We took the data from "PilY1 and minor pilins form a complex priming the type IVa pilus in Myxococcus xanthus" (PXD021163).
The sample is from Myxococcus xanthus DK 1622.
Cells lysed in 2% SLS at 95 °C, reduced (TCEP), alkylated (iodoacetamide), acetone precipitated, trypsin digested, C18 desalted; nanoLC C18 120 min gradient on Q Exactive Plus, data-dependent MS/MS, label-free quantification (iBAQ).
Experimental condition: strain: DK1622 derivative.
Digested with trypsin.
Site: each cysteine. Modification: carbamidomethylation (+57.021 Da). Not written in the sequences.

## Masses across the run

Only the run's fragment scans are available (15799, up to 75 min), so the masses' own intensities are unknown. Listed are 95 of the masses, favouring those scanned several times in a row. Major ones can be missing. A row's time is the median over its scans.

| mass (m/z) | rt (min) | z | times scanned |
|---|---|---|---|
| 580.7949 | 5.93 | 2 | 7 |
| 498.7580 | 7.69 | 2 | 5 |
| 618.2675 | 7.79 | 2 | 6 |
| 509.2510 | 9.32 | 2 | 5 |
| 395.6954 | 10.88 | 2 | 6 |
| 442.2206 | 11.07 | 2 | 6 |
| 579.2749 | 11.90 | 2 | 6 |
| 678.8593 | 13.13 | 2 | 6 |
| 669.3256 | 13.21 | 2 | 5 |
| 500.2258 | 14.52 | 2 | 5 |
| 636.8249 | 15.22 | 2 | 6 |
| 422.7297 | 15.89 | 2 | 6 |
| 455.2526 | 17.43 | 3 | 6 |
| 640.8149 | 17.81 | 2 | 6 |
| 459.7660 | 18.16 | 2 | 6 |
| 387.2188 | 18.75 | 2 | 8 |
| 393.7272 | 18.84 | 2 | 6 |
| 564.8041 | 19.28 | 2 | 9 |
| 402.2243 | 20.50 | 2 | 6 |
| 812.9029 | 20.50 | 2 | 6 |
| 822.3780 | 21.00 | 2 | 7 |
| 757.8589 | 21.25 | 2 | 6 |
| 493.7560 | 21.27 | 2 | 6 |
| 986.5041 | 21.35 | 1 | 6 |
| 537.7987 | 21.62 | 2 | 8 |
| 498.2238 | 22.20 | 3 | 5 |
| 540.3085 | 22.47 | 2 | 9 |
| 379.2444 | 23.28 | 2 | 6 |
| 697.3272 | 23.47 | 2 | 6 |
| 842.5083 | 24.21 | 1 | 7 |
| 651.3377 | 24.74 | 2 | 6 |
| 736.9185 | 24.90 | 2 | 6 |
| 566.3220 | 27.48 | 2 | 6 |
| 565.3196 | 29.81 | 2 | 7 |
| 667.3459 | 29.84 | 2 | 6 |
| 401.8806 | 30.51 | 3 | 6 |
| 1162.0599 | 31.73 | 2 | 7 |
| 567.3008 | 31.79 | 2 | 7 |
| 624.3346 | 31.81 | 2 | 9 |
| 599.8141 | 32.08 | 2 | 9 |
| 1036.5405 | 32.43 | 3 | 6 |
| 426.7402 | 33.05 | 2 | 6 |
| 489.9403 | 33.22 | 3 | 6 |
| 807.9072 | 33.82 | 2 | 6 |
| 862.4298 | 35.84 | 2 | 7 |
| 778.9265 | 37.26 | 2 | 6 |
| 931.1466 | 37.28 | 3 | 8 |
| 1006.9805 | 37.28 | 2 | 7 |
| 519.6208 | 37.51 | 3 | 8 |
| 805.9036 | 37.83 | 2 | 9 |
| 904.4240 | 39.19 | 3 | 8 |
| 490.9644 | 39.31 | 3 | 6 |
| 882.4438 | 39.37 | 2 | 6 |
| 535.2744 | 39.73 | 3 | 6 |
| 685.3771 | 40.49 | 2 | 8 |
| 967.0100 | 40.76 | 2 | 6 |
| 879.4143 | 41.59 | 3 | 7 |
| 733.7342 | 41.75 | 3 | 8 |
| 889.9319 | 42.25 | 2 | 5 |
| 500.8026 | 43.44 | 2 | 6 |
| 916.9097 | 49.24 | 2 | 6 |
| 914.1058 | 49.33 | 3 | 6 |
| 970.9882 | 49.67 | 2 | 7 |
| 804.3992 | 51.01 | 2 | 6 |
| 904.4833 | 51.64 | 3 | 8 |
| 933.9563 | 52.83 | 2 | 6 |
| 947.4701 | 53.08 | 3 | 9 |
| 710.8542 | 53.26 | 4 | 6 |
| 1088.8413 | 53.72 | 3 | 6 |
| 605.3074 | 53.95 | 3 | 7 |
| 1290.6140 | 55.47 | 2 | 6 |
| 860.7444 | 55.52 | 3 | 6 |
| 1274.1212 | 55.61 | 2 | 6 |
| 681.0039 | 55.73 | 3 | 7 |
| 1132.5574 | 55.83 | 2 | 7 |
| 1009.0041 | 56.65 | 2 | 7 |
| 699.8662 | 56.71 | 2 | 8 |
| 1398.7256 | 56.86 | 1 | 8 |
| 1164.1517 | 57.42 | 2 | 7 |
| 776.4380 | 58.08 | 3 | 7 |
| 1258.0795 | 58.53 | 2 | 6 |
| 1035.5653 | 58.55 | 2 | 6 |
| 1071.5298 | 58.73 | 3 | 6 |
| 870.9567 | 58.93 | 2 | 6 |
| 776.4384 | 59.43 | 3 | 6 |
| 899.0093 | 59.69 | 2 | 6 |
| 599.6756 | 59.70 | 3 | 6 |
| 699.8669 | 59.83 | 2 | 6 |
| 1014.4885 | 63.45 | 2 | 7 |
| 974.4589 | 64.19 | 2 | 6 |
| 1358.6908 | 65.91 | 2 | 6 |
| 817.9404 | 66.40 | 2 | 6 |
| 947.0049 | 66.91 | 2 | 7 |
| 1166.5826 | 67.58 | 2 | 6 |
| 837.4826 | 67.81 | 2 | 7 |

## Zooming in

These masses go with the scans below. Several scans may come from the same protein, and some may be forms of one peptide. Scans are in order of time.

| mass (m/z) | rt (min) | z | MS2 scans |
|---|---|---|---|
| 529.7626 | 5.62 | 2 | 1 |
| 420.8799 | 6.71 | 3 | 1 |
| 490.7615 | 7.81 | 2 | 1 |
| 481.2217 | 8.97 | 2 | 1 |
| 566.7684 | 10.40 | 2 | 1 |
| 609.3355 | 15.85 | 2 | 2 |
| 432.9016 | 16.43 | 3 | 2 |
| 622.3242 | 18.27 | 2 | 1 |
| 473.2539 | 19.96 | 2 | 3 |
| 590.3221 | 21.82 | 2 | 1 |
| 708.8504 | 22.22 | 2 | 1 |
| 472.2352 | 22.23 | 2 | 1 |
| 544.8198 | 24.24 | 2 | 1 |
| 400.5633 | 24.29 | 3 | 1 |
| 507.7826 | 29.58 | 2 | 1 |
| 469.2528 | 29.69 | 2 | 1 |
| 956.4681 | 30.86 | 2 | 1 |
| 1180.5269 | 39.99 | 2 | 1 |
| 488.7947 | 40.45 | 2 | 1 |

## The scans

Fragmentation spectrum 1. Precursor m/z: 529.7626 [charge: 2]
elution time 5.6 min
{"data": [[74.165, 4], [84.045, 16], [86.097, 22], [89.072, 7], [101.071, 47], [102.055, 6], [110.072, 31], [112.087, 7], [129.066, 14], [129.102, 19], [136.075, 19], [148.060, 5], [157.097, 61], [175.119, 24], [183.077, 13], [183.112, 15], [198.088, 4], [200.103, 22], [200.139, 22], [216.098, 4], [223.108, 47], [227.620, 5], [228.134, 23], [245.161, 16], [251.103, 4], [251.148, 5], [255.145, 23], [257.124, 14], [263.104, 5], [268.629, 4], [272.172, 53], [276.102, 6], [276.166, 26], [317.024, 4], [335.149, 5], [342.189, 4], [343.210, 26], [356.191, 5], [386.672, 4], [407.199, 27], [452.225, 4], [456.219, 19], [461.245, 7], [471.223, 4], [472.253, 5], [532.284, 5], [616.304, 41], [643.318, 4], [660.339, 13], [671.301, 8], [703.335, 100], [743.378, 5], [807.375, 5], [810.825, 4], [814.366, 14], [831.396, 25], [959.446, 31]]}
Assignments: {"y1 +R": 175.119, "y2 +P": 272.172, "y3 +A": 343.210, "y4 +E": 472.253, "y6 +SG": 616.304, "y7 +S": 703.335, "y8 +Q": 831.396, "y10 +GA": 959.446, "b2 +VG": 157.097, "b3 +A": 228.134, "b4 +Q": 356.191, "y2-NH3": 255.145, "y8-NH3": 814.366, "y8-H2O++": 407.199, "y10-H2O++": 471.223, "a2": 129.102, "a3": 200.139, "internal GA": 129.066, "internal QS-H2O": 198.088, "internal AQ": 200.103, "internal QS": 216.098, "internal GAQ": 257.124, "E-H2O immonium": 84.045, "Q immonium": 101.071, "E immonium": 102.055, "R-NH3 immonium": 112.087}
Plausible peptides: {"VGAQSSGEAPR": "99%"}
Likely interfering peptide: SYM[+15.9949]QAANTR, charge 2, m/z 529.24; its peaks: b2 251.103, y2 276.166, y4 461.245, y5 532.284, y6 660.339, y7 807.375

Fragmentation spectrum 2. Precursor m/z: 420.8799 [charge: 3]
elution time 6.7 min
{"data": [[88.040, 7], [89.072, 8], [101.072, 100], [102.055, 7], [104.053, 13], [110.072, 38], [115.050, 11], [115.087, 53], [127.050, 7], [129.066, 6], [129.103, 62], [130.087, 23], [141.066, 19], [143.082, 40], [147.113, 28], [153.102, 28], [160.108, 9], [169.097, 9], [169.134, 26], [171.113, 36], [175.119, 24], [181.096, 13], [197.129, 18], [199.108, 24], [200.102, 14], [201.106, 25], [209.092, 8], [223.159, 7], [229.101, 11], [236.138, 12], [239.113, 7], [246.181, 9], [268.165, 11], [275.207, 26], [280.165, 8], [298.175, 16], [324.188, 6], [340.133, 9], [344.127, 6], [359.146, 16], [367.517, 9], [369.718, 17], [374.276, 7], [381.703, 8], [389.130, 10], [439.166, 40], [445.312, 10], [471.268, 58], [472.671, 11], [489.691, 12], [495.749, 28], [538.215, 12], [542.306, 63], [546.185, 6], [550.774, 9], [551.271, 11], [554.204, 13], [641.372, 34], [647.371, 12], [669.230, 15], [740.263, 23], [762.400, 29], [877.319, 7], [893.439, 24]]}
Assignments: {"y1 +K": 147.113, "y2 +K": 275.207, "y3 +V": 374.276, "y4 +A": 445.312, "y4++": 223.159, "y6 +SD": 647.371, "y6++": 324.188, "y7 +D": 762.400, "y7++": 381.703, "y8 +M": 893.439, "y9++ +P": 495.749, "b2 +AA": 143.082, "y1-H2O": 129.103, "y1-NH3": 130.087, "y10-H2O++": 550.774, "y10-NH3++": 551.271, "a2": 115.087, "internal PMD": 344.127, "internal DSDA": 389.130, "internal PMDSD": 546.185, "D immonium": 88.040, "Q immonium": 101.072, "M immonium": 104.053}
Plausible peptides: {"AAQPMDSDAVKK": "99%"}

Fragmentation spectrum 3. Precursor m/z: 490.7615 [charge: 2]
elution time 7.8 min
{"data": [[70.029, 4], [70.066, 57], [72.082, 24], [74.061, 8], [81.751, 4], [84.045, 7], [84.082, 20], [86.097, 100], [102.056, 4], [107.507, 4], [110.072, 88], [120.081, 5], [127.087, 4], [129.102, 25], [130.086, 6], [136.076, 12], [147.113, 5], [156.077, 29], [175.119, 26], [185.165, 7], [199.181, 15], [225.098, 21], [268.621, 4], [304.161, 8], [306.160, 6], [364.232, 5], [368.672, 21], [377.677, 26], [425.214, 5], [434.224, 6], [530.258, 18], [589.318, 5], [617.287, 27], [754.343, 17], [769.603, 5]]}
Assignments: {"y1 +R": 175.119, "y2 +E": 304.161, "y4 +PE": 530.258, "y5 +S": 617.287, "y6 +H": 754.343, "y6++": 377.677, "y7++ +L": 434.224, "b3 +LLH": 364.232, "y6-H2O++": 368.672, "y7-H2O++": 425.214, "a2": 199.181, "internal HS": 225.098, "P immonium": 70.066, "E-H2O immonium": 84.045, "L/I immonium": 86.097, "E immonium": 102.056, "H immonium": 110.072}
Plausible peptides: {"LLHSPEER": "99%"}

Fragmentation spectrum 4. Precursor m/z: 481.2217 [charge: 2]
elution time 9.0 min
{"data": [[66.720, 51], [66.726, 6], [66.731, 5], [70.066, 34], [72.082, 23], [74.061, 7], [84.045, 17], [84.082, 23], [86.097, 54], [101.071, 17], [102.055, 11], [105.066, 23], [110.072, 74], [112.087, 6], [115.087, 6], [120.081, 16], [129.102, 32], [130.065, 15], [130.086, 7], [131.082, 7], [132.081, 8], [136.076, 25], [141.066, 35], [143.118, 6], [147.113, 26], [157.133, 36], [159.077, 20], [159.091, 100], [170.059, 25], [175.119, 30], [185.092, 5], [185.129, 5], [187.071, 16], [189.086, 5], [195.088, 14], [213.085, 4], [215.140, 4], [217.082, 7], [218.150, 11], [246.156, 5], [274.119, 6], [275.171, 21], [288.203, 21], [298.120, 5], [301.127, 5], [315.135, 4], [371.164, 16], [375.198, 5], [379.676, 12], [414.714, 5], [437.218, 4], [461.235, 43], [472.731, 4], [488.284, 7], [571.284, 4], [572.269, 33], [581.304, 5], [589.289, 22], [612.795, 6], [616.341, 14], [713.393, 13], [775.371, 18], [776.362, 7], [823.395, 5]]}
Assignments: {"y1 +K": 147.113, "y2 +A": 218.150, "y3 +G": 275.171, "y5 +GE": 461.235, "y6 +Q": 589.289, "y7 +W": 775.371, "b2 +AD": 187.071, "y1-H2O": 129.102, "y1-NH3": 130.086, "y6-H2O": 571.284, "y6-NH3": 572.269, "y7-NH3++": 379.676, "a2": 159.077, "E-H2O immonium": 84.045, "K-NH3 immonium": 84.082, "Q immonium": 101.071, "E immonium": 102.055, "W immonium": 159.091}
Plausible peptides: {"ADWQGEGAK": "99%"}

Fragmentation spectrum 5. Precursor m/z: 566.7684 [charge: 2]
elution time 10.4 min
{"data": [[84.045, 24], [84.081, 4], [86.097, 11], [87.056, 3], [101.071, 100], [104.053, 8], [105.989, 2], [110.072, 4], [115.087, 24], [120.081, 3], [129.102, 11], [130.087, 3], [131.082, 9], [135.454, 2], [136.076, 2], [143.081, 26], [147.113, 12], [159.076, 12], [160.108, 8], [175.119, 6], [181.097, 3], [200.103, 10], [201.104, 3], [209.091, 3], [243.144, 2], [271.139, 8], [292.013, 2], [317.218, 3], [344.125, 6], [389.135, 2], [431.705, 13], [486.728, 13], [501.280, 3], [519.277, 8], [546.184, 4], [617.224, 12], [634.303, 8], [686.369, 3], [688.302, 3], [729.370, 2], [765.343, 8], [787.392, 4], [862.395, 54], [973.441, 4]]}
Against scan 2, this peptide measures about 128.10 Da lighter. Shared peaks include that scan's b2 and y1. Shifted by that mass, divided by the ion's charge: scan 2's y4 to 317.218 (y3 here), y6 to 519.277 (y5 here), y7 to 634.303 (y6 here), y8 to 765.343 (y7 here), y9++ to 431.705 (y8++ here).
Assignments: {"y1 +K": 147.113, "y3 +AV": 317.218, "y5 +SD": 519.277, "y6 +D": 634.303, "y7 +M": 765.343, "y8 +P": 862.395, "y8++": 431.705, "b2 +AA": 143.081, "b3 +Q": 271.139, "y1-H2O": 129.102, "y1-NH3": 130.087, "y9-H2O++": 486.728, "a2": 115.087, "a3": 243.144, "internal AQ": 200.103, "internal PMD": 344.125, "internal PMDSD": 546.184, "internal PMDSDA": 617.224, "Q-NH3 immonium": 84.045, "K-NH3 immonium": 84.081, "Q immonium": 101.071, "M immonium": 104.053}
Plausible peptides: {"AAQPMDSDAVK": "99%"}

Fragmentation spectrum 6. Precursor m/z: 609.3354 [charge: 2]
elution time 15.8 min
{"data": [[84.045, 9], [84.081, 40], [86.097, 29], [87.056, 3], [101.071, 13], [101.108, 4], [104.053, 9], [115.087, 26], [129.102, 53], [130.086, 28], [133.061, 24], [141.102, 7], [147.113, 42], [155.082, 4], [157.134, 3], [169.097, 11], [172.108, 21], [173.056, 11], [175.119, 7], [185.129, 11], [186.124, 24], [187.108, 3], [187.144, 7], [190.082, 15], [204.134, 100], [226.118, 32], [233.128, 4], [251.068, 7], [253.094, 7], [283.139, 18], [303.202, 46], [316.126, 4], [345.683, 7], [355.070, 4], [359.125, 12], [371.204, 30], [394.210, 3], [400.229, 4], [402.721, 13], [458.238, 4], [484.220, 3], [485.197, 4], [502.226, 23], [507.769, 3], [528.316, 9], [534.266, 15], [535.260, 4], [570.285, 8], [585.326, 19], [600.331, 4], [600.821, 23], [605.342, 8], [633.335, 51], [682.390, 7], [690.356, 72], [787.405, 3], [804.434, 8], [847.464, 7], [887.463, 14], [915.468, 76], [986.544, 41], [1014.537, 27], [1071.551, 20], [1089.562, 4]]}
Assignments: {"y1 +K": 147.113, "y2 +G": 204.134, "y3 +V": 303.202, "y5 +PQ": 528.316, "y8 +YVG": 847.464, "b3 +RVD": 371.204, "b4 +Y": 534.266, "b5 +V": 633.335, "b6 +G": 690.356, "b6++": 345.683, "b7 +P": 787.405, "b7++": 394.210, "b8 +Q": 915.468, "b8++": 458.238, "b9 +V": 1014.537, "b9++": 507.769, "b10 +G": 1071.551, "y1-H2O": 129.102, "y1-NH3": 130.086, "y2-H2O": 186.124, "y2-NH3": 187.108, "a5": 605.342, "a9": 986.544, "prec-H2O++": 600.331, "prec-NH3++": 600.821, "internal GP": 155.082, "internal PQ": 226.118, "internal GPQ": 283.139, "Q-NH3 immonium": 84.045, "K-NH3 immonium": 84.081, "Q immonium": 101.071, "K immonium": 101.108}
Plausible peptides: {"RVDYVGPQVGK": "99%"}

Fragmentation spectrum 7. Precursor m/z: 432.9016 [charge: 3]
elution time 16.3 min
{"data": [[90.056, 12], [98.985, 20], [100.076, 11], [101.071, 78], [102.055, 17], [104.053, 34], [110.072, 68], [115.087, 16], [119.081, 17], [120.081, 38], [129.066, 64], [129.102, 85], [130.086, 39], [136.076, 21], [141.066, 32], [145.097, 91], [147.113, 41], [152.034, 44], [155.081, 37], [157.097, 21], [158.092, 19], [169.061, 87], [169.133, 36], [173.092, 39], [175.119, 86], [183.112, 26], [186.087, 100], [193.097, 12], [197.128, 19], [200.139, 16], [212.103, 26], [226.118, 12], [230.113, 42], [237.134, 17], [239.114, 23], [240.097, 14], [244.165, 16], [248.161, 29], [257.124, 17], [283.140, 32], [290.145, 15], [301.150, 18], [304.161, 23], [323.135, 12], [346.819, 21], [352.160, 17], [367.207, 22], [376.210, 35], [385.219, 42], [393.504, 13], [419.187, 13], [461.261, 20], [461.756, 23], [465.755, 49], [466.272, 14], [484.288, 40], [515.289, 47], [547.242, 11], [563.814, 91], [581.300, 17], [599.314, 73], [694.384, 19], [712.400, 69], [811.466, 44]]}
Assignments: {"y1 +K": 147.113, "y2 +T": 248.161, "y3 +H": 385.219, "y4 +V": 484.288, "y5 +D": 599.314, "y6 +L": 712.400, "y7 +V": 811.466, "b2 +GQ": 186.087, "b3 +A": 257.124, "y1-H2O": 129.102, "y1-NH3": 130.086, "y3-H2O": 367.207, "y4-H2O": 466.272, "y5-H2O": 581.300, "y6-H2O": 694.384, "y8-H2O++": 461.261, "y8-NH3++": 461.756, "b2-NH3": 169.061, "b3-H2O": 239.114, "b3-NH3": 240.097, "a2": 158.092, "internal QAT-H2O": 283.140, "internal QAT": 301.150, "internal DVH": 352.160, "Q immonium": 101.071, "H immonium": 110.072}
Plausible peptides: {"GQATQVLDVHTK": "99%"}

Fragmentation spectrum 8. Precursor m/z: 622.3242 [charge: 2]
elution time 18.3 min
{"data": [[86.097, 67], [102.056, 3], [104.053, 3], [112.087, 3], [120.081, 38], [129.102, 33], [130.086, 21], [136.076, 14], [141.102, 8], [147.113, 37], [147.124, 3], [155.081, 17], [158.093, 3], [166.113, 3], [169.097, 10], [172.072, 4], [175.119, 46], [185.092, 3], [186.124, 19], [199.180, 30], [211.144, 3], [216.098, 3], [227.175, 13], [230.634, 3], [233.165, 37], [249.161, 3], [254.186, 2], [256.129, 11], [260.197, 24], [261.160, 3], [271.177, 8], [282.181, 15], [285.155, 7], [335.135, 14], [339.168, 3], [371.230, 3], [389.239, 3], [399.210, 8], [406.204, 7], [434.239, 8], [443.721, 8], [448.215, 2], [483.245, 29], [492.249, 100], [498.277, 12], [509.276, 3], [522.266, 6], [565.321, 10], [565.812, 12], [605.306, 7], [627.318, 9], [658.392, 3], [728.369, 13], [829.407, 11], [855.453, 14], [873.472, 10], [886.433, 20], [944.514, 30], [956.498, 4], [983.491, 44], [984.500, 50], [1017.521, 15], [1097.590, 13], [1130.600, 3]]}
Assignments: {"y1 +R": 175.119, "y3 +SH": 399.210, "y4 +V": 498.277, "y5 +E": 627.318, "y6 +T": 728.369, "y8 +GT": 886.433, "y8++": 443.721, "y9 +P": 983.491, "y9++": 492.249, "b2 +FL": 261.160, "y1-NH3": 158.093, "y7-H2O++": 406.204, "y9-H2O++": 483.245, "a2": 233.165, "internal PG": 155.081, "internal LP": 211.144, "internal PGT": 256.129, "L/I immonium": 86.097, "E immonium": 102.056, "R-NH3 immonium": 112.087, "F immonium": 120.081, "y9 isotope": 984.500}
Plausible peptides: {"FLPGTTEVSHR": "99%"}

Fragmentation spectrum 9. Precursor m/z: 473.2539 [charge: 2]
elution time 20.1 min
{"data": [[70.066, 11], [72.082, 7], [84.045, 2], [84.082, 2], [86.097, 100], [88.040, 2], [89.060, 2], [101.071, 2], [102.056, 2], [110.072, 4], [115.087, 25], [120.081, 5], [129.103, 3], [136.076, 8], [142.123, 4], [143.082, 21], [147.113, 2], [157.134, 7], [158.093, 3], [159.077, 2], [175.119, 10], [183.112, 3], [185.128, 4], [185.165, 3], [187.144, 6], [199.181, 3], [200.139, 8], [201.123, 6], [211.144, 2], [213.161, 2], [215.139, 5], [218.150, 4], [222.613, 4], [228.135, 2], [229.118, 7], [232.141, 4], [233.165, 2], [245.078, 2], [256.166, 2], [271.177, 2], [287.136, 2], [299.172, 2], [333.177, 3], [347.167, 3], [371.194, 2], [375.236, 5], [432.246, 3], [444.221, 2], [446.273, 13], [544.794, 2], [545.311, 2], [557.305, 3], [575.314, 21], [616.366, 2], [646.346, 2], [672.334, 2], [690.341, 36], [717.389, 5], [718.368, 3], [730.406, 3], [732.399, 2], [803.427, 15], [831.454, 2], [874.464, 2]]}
Assignments: {"y1 +R": 175.119, "y4 +LSA": 446.273, "y5 +E": 575.314, "y6 +A": 646.346, "y8 +LD": 874.464, "b2 +AL": 185.128, "b4 +DA": 371.194, "y1-NH3": 158.093, "y5-H2O": 557.305, "a2": 157.134, "E-H2O immonium": 84.045, "L/I immonium": 86.097, "D immonium": 88.040, "E immonium": 102.056}
Plausible peptides: {"ALDAELSAR": "55%", "DLAAELASR": "30%"}

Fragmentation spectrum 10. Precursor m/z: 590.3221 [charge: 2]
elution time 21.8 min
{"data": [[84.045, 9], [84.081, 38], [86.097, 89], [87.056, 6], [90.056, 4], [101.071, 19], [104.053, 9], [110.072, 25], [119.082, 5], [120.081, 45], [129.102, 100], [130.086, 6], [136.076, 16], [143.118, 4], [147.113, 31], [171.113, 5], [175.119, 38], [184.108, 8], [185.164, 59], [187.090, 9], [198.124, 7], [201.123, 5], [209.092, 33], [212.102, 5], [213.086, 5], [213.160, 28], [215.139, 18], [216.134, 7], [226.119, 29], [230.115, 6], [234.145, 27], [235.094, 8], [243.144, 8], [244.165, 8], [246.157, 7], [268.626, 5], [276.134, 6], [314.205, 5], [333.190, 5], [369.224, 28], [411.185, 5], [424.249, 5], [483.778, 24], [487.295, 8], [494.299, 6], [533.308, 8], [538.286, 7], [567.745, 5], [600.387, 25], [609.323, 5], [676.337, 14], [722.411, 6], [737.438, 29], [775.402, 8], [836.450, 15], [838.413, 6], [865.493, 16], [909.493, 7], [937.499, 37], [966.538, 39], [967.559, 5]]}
Assignments: {"y1 +K": 147.113, "y2 +S": 234.145, "y4 +FI": 494.299, "y5 +D": 609.323, "y6 +I": 722.411, "y7 +N": 836.450, "y8 +T": 937.499, "y9++ +K": 533.308, "b2 +NK": 243.144, "y1-H2O": 129.102, "y1-NH3": 130.086, "y2-H2O": 216.134, "b2-NH3": 226.119, "a1": 87.056, "K-NH3 immonium": 84.081, "L/I immonium": 86.097, "F immonium": 120.081}
Plausible peptides: {"NKTNIDFISK": "99%"}

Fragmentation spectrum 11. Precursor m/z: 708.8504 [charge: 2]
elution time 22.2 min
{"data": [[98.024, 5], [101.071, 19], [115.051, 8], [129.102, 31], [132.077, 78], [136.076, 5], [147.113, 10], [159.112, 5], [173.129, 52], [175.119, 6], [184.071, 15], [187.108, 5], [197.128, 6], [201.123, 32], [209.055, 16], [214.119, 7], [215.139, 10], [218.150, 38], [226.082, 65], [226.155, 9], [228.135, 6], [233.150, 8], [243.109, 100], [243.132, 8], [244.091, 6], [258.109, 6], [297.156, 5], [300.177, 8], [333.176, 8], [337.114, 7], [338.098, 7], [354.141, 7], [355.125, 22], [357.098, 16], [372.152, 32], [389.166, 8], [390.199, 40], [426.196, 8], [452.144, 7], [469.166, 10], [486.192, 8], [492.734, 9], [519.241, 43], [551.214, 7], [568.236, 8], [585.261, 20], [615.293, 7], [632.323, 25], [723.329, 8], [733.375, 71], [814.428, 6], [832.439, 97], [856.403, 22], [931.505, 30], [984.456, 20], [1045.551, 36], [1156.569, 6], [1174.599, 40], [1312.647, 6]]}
Assignments: {"y1 +K": 147.113, "y2 +A": 218.150, "y3 +D": 333.176, "y4 +G": 390.199, "y5 +E": 519.241, "y6 +L": 632.323, "y7 +T": 733.375, "y8 +V": 832.439, "y9 +V": 931.505, "y10 +N": 1045.551, "y11 +E": 1174.599, "b2 +NQ": 243.109, "b3 +E": 372.152, "b4 +N": 486.192, "b5 +V": 585.261, "y1-H2O": 129.102, "y2-NH3": 201.123, "y6-NH3": 615.293, "y8-H2O": 814.428, "b2-NH3": 226.082, "b3-H2O": 354.141, "b3-NH3": 355.125, "b4-NH3": 469.166, "b5-NH3": 568.236, "internal TL-H2O": 197.128, "internal NV": 214.119, "internal TL": 215.139, "internal LE": 243.132, "internal EN": 244.091, "internal QE": 258.109, "Q immonium": 101.071}
Plausible peptides: {"NQENVVTLEGDAK": "99%"}

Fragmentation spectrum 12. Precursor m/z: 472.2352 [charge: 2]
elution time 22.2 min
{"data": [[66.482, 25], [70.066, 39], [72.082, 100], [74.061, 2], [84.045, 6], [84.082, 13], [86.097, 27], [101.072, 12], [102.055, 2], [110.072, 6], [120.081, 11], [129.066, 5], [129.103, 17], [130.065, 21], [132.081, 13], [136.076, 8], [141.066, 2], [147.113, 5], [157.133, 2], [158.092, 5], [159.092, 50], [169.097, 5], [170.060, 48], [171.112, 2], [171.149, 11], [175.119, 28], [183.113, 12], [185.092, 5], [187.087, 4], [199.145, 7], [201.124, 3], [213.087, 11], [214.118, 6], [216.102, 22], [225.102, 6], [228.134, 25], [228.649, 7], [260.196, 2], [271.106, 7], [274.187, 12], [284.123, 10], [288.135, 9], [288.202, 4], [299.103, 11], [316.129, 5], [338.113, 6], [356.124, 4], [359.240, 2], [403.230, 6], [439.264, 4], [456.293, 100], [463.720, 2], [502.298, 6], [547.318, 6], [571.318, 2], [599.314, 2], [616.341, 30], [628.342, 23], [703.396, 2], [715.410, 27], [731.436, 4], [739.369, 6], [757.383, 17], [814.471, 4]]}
Assignments: {"y1 +R": 175.119, "y2 +L": 288.202, "y3 +A": 359.240, "y4 +P": 456.293, "y4++": 228.649, "y5 +D": 571.318, "y6 +G": 628.342, "y7 +E": 757.383, "b2 +WE": 316.129, "y1-NH3": 158.092, "y4-NH3": 439.264, "y7-H2O": 739.369, "a2": 288.135, "prec-NH3++": 463.720, "internal DPA": 284.123, "P immonium": 70.066, "E-H2O immonium": 84.045, "L/I immonium": 86.097, "E immonium": 102.055, "W immonium": 159.092}
Plausible peptides: {"WEGDPALR": "99%"}
Likely interfering peptide: GAVVNVEVR, charge 2, m/z 471.77; its peaks: b2 129.066, b3 228.134, y2 274.187, y3 403.230, y4 502.298, y5 616.341, y6 715.410

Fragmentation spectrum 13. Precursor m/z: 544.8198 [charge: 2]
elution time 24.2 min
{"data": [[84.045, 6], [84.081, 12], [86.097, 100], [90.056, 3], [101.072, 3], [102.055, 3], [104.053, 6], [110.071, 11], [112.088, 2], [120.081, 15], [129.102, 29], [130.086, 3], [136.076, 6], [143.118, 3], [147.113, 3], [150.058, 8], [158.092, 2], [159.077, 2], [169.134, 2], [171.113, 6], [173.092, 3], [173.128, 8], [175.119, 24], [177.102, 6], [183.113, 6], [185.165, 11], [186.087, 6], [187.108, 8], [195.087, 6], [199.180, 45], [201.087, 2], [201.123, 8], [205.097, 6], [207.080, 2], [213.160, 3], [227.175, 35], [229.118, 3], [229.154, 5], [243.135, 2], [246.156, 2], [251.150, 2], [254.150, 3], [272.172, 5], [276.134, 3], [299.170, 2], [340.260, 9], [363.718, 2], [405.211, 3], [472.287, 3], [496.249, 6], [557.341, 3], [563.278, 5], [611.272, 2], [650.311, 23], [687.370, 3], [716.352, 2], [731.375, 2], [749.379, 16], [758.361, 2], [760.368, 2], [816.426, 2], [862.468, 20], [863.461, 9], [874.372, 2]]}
Assignments: {"y1 +K": 147.113, "y5": 405.211, "y7 +GT": 563.278, "y8 +S": 650.311, "y9 +V": 749.379, "y10 +L": 862.468, "b2 +II": 227.175, "b3 +L": 340.260, "y1-H2O": 129.102, "y1-NH3": 130.086, "y2-NH3": 187.108, "y9-H2O": 731.375, "a2": 199.180, "internal GT": 159.077, "internal LV-CO": 185.165, "internal LV": 213.160, "K-NH3 immonium": 84.081, "L/I immonium": 86.097}
Plausible peptides: {"IILVSGTGGSGK": "99%"}

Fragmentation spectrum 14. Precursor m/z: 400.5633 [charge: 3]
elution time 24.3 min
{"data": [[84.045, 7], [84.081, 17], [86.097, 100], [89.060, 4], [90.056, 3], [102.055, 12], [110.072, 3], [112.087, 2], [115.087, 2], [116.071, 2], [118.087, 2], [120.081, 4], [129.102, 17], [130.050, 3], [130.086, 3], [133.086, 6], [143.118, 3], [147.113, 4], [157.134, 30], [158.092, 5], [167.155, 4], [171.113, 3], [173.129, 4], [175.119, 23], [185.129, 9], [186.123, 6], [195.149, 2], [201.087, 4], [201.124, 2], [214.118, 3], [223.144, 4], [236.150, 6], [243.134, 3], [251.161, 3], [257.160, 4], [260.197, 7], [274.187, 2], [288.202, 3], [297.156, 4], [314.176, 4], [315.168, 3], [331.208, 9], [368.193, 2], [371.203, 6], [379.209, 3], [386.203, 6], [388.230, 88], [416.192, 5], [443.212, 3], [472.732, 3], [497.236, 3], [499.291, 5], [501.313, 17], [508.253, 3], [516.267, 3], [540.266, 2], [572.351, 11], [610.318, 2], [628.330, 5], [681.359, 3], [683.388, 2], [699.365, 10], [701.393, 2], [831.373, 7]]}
Assignments: {"y1 +R": 175.119, "y2 +V": 274.187, "y3 +G": 331.208, "y4 +G": 388.230, "y5 +L": 501.313, "y5++": 251.161, "y6 +A": 572.351, "y7 +E": 701.393, "b2 +GK": 186.123, "b3 +E": 315.168, "b4 +A": 386.203, "b5 +L": 499.291, "b6 +E": 628.330, "b7 +A": 699.365, "y1-NH3": 158.092, "y2-NH3": 257.160, "y4-NH3": 371.203, "y7-H2O": 683.388, "b3-H2O": 297.156, "b4-H2O": 368.193, "b6-H2O": 610.318, "b7-H2O": 681.359, "internal LG-CO": 143.118, "internal AL-CO": 157.134, "internal LG": 171.113, "internal AL": 185.129, "internal EA": 201.087, "internal GGV": 214.118, "internal LE": 243.134, "internal EALE": 443.212, "E-H2O immonium": 84.045, "K-NH3 immonium": 84.081, "L/I immonium": 86.097, "E immonium": 102.055, "R-NH3 immonium": 112.087}
Plausible peptides: {"GKEALEALGGVR": "99%"}

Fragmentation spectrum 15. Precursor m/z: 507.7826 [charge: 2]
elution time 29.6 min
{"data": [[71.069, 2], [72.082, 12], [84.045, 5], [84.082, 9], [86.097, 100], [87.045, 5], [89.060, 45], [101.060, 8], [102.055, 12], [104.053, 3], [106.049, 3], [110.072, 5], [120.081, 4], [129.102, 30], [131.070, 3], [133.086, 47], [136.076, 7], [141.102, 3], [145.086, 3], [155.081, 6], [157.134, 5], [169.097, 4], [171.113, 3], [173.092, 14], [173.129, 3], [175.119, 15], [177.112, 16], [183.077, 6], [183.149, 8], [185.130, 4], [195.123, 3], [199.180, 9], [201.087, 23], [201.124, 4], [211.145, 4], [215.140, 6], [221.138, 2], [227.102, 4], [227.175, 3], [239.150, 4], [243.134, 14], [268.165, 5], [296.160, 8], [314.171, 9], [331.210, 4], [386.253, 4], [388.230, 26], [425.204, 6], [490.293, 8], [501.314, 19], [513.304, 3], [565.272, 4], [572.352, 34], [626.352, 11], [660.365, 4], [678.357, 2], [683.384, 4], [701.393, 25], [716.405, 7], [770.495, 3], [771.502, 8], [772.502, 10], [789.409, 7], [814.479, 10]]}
Relative to scan 14, the neutral mass is about 185.12 Da lighter. Recurring here: that scan's y1, y3, y4, y5, y6 and y7. Shifted by that mass: scan 14's b4 to 201.087 (b2 here), b5 to 314.171 (b3 here).
Assignments: {"y1 +R": 175.119, "y3 +GV": 331.210, "y4 +G": 388.230, "y5 +L": 501.314, "y6 +A": 572.352, "y7 +E": 701.393, "y8 +L": 814.479, "b2 +EA": 201.087, "b3 +L": 314.171, "y7-H2O": 683.384, "b2-H2O": 183.077, "b3-H2O": 296.160, "b4-H2O": 425.204, "a1": 102.055, "a2": 173.092, "internal AL-CO": 157.134, "internal LG": 171.113, "internal AL": 185.130, "internal LE-CO": 215.140, "internal LE": 243.134, "V immonium": 72.082, "E-H2O immonium": 84.045, "L/I immonium": 86.097}
Plausible peptides: {"EALEALGGVR": "99%"}

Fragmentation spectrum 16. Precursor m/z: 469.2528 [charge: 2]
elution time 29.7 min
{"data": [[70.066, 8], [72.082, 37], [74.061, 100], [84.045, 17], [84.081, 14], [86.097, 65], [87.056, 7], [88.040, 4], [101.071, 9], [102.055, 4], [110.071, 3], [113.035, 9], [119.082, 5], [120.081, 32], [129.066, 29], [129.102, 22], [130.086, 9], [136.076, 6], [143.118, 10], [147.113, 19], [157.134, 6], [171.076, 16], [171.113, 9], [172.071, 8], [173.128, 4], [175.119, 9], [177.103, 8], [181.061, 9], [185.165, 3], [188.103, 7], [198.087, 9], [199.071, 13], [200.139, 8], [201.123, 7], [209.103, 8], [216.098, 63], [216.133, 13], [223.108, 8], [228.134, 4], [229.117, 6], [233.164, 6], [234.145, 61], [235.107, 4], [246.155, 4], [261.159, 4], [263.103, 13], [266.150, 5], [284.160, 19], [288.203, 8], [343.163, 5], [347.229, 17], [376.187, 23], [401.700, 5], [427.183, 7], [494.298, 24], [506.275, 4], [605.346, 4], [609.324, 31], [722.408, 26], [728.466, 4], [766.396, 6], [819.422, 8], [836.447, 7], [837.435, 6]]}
Compared with scan 10, the neutral mass is about 242.14 Da lighter. Shared peaks include that scan's y1, y2, y4, y5, y6 and y7.
Assignments: {"y1 +K": 147.113, "y2 +S": 234.145, "y3 +I": 347.229, "y4 +F": 494.298, "y5 +D": 609.324, "y6 +I": 722.408, "y7 +N": 836.447, "b2 +TN": 216.098, "y1-H2O": 129.102, "y1-NH3": 130.086, "y2-H2O": 216.133, "y7-NH3": 819.422, "b2-H2O": 198.087, "b2-NH3": 199.071, "b4-NH3": 427.183, "a1": 74.061, "a2": 188.103, "internal IS-CO": 173.128, "internal NI-CO": 200.139, "internal IS": 201.123, "internal NI": 228.134, "internal ID": 229.117, "internal FI-CO": 233.164, "internal DF-CO": 235.107, "internal FI": 261.159, "internal DF": 263.103, "internal NID": 343.163, "internal IDF": 376.187, "K-NH3 immonium": 84.081, "L/I immonium": 86.097, "N immonium": 87.056, "D immonium": 88.040, "F immonium": 120.081}
Plausible peptides: {"TNIDFISK": "99%"}

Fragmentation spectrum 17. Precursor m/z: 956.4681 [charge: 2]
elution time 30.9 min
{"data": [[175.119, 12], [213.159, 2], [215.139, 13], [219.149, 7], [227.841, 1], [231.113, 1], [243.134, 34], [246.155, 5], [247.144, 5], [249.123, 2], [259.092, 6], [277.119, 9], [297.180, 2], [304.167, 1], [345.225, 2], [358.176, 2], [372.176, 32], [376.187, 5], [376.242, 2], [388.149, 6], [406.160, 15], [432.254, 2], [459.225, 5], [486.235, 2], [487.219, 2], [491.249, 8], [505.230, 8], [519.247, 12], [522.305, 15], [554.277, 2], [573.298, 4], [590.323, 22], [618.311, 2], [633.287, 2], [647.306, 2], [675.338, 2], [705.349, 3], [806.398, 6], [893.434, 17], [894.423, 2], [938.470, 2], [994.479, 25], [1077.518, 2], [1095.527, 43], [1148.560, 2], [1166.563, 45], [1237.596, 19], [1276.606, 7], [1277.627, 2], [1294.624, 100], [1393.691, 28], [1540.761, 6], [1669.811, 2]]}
Assignments: {"y1 +R": 175.119, "y2 +A": 246.155, "y3 +V": 345.225, "y4 +S": 432.254, "y6 +SA": 590.323, "y7 +D": 705.349, "y8 +T": 806.398, "y9 +S": 893.434, "y10 +T": 994.479, "y11 +T": 1095.527, "y12 +A": 1166.563, "y13 +A": 1237.596, "y14 +G": 1294.624, "y15 +V": 1393.691, "y16 +F": 1540.761, "y17 +E": 1669.811, "b2 +IE": 243.134, "b3 +E": 372.176, "b4 +F": 519.247, "b5 +V": 618.311, "b6 +G": 675.338, "y6-NH3": 573.298, "y11-H2O": 1077.518, "y12-H2O": 1148.560, "y14-H2O": 1276.606, "a2": 215.139, "a4": 491.249, "internal FV-CO": 219.149, "internal FV": 247.144, "internal EF-CO": 249.123, "internal EE": 259.092, "internal EF": 277.119, "internal FVG": 304.167, "internal EFV-H2O": 358.176, "internal EFV": 376.187, "internal EEF-H2O": 388.149, "internal EEF": 406.160, "internal EEFV": 505.230}
Plausible peptides: {"IEEFVGAATTSTDSASVAR": "99%"}

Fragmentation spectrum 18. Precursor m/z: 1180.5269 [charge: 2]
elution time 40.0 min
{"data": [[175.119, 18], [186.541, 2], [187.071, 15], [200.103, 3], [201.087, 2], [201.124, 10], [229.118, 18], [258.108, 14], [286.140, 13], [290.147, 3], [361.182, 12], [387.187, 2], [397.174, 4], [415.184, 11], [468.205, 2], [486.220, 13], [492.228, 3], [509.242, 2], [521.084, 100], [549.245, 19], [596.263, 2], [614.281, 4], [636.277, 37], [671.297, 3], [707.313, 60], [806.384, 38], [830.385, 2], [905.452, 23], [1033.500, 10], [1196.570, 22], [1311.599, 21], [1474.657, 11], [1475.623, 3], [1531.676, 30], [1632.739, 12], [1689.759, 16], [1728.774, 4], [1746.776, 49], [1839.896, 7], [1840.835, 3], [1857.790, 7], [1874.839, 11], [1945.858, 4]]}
Assignments: {"y1 +R": 175.119, "y2 +D": 290.147, "y3 +A": 361.182, "y4 +M": 492.228, "y5 +G": 549.245, "y6 +S": 636.277, "y7 +A": 707.313, "y8 +V": 806.384, "y9 +V": 905.452, "y10 +Q": 1033.500, "y11 +Y": 1196.570, "y12 +D": 1311.599, "y13 +Y": 1474.657, "y14 +G": 1531.676, "y15 +T": 1632.739, "y16 +G": 1689.759, "y17 +G": 1746.776, "y18 +Q": 1874.839, "y19 +A": 1945.858, "b2 +DL": 229.118, "b3 +G": 286.140, "b4 +E": 415.184, "b5 +A": 486.220, "b6 +Q": 614.281, "b7 +G": 671.297, "y17-H2O": 1728.774, "y18-NH3": 1857.790, "b4-H2O": 397.174, "b5-H2O": 468.205, "b6-H2O": 596.263, "a2": 201.124, "a4": 387.187, "internal GE": 187.071, "internal AQ": 200.103, "internal EA": 201.087, "internal GEA": 258.108}
Plausible peptides: {"DLGEAQGGTGYDYQVVASGMADR": "99%"}

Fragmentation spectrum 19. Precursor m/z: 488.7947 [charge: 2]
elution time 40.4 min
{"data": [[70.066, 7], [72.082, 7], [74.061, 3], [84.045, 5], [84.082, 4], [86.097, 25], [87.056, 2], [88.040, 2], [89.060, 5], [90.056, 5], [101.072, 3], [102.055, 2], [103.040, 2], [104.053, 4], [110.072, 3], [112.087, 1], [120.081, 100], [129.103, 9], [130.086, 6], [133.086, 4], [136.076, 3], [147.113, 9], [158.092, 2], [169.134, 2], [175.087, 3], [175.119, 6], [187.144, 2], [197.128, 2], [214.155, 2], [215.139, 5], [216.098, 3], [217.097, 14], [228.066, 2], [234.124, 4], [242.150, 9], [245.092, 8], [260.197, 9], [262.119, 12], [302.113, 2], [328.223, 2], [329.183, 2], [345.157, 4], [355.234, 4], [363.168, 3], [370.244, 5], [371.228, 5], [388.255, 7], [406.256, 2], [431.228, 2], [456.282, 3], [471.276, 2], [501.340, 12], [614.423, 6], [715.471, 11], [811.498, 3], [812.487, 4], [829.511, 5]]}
Assignments: {"y1 +K": 147.113, "y2 +I": 260.197, "y3 +Q": 388.255, "y4 +I": 501.340, "y5 +L": 614.423, "y6 +T": 715.471, "y7 +N": 829.511, "b2 +FN": 262.119, "b3 +T": 363.168, "y1-H2O": 129.103, "y1-NH3": 130.086, "y3-H2O": 370.244, "y3-NH3": 371.228, "y7-H2O": 811.498, "y7-NH3": 812.487, "y7-H2O++": 406.256, "b2-NH3": 245.092, "b3-H2O": 345.157, "a2": 234.124, "internal TL-CO": 187.144, "internal TL-H2O": 197.128, "internal IQ-CO": 214.155, "internal TL": 215.139, "internal NT": 216.098, "internal IQ": 242.150, "internal TLI": 328.223, "internal NTL": 329.183, "internal LIQ": 355.234, "internal TLIQ": 456.282, "T immonium": 74.061, "Q-NH3 immonium": 84.045, "K-NH3 immonium": 84.082, "L/I immonium": 86.097, "N immonium": 87.056, "Q immonium": 101.072, "F immonium": 120.081}
Plausible peptides: {"FNTLIQIK": "99%"}

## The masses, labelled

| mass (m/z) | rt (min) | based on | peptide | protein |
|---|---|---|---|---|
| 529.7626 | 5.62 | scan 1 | VGAQSSGEAPR | Glycosyl transferase, group 1 (Q1D1J1) |
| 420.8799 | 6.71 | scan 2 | AAQPMDSDAVKK | secF |
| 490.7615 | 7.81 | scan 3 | LLHSPEER | Glycosyl transferase, group 1 (Q1D1J1) |
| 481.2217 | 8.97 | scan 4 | ADWQGEGAK | Polyhydroxyalkanoic acid system protein (Q1D4W1) |
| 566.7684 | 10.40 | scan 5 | AAQPMDSDAVK | secF |
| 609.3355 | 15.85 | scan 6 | RVDYVGPQVGK | secF |
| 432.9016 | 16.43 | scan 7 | GQATQVLDVHTK | DUF4292 domain-containing protein (Q1D3D9) |
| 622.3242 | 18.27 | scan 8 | FLPGTTEVSHR | DUF2490 domain-containing protein (Q1DE02) |
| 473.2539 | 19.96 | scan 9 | ALDAELSAR (uncertain) | Flagellar biosynthesis protein FliO (Q1D9K7), if the peptide is right |
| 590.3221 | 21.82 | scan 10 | NKTNIDFISK | secF |
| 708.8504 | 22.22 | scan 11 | NQENVVTLEGDAK | DUF4292 domain-containing protein (Q1D3D9) |
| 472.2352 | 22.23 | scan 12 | WEGDPALR | DUF2490 domain-containing protein (Q1DE02) |
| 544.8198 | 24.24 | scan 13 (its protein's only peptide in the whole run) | IILVSGTGGSGK | arsenite-transporting ATPase (Q1D4F4) (rests on one peptide) |
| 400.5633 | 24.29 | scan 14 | GKEALEALGGVR | secF |
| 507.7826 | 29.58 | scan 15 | EALEALGGVR | secF |
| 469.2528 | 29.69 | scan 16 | TNIDFISK | secF |
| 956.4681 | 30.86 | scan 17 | IEEFVGAATTSTDSASVAR | ybeY |
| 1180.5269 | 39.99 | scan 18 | DLGEAQGGTGYDYQVVASGMADR | secF |
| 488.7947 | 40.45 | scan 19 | FNTLIQIK | rplY |

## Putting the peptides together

- Scans 1 and 3: 2 peptides of Glycosyl transferase, group 1 (MXAN_5332, Q1D1J1). These scans cover residues 39-49 and 321-328 of its 361 residues.
- Scans 2, 5, 6, 10, 14, 15, 16 and 18: 8 peptides of Protein-export membrane protein SecF (secF, Q1D3B7). These scans cover residues 6-15, 107-118, 133-144, 158-180 and 198-208 of its 392 residues.
- Scans 7 and 11: 2 peptides of DUF4292 domain-containing protein (MXAN_4668, Q1D3D9). These scans cover residues 42-54 and 167-178 of its 278 residues.
- Scans 8 and 12: 2 peptides of DUF2490 domain-containing protein (MXAN_0860, Q1DE02). These scans cover residues 91-98 and 129-139 of its 230 residues.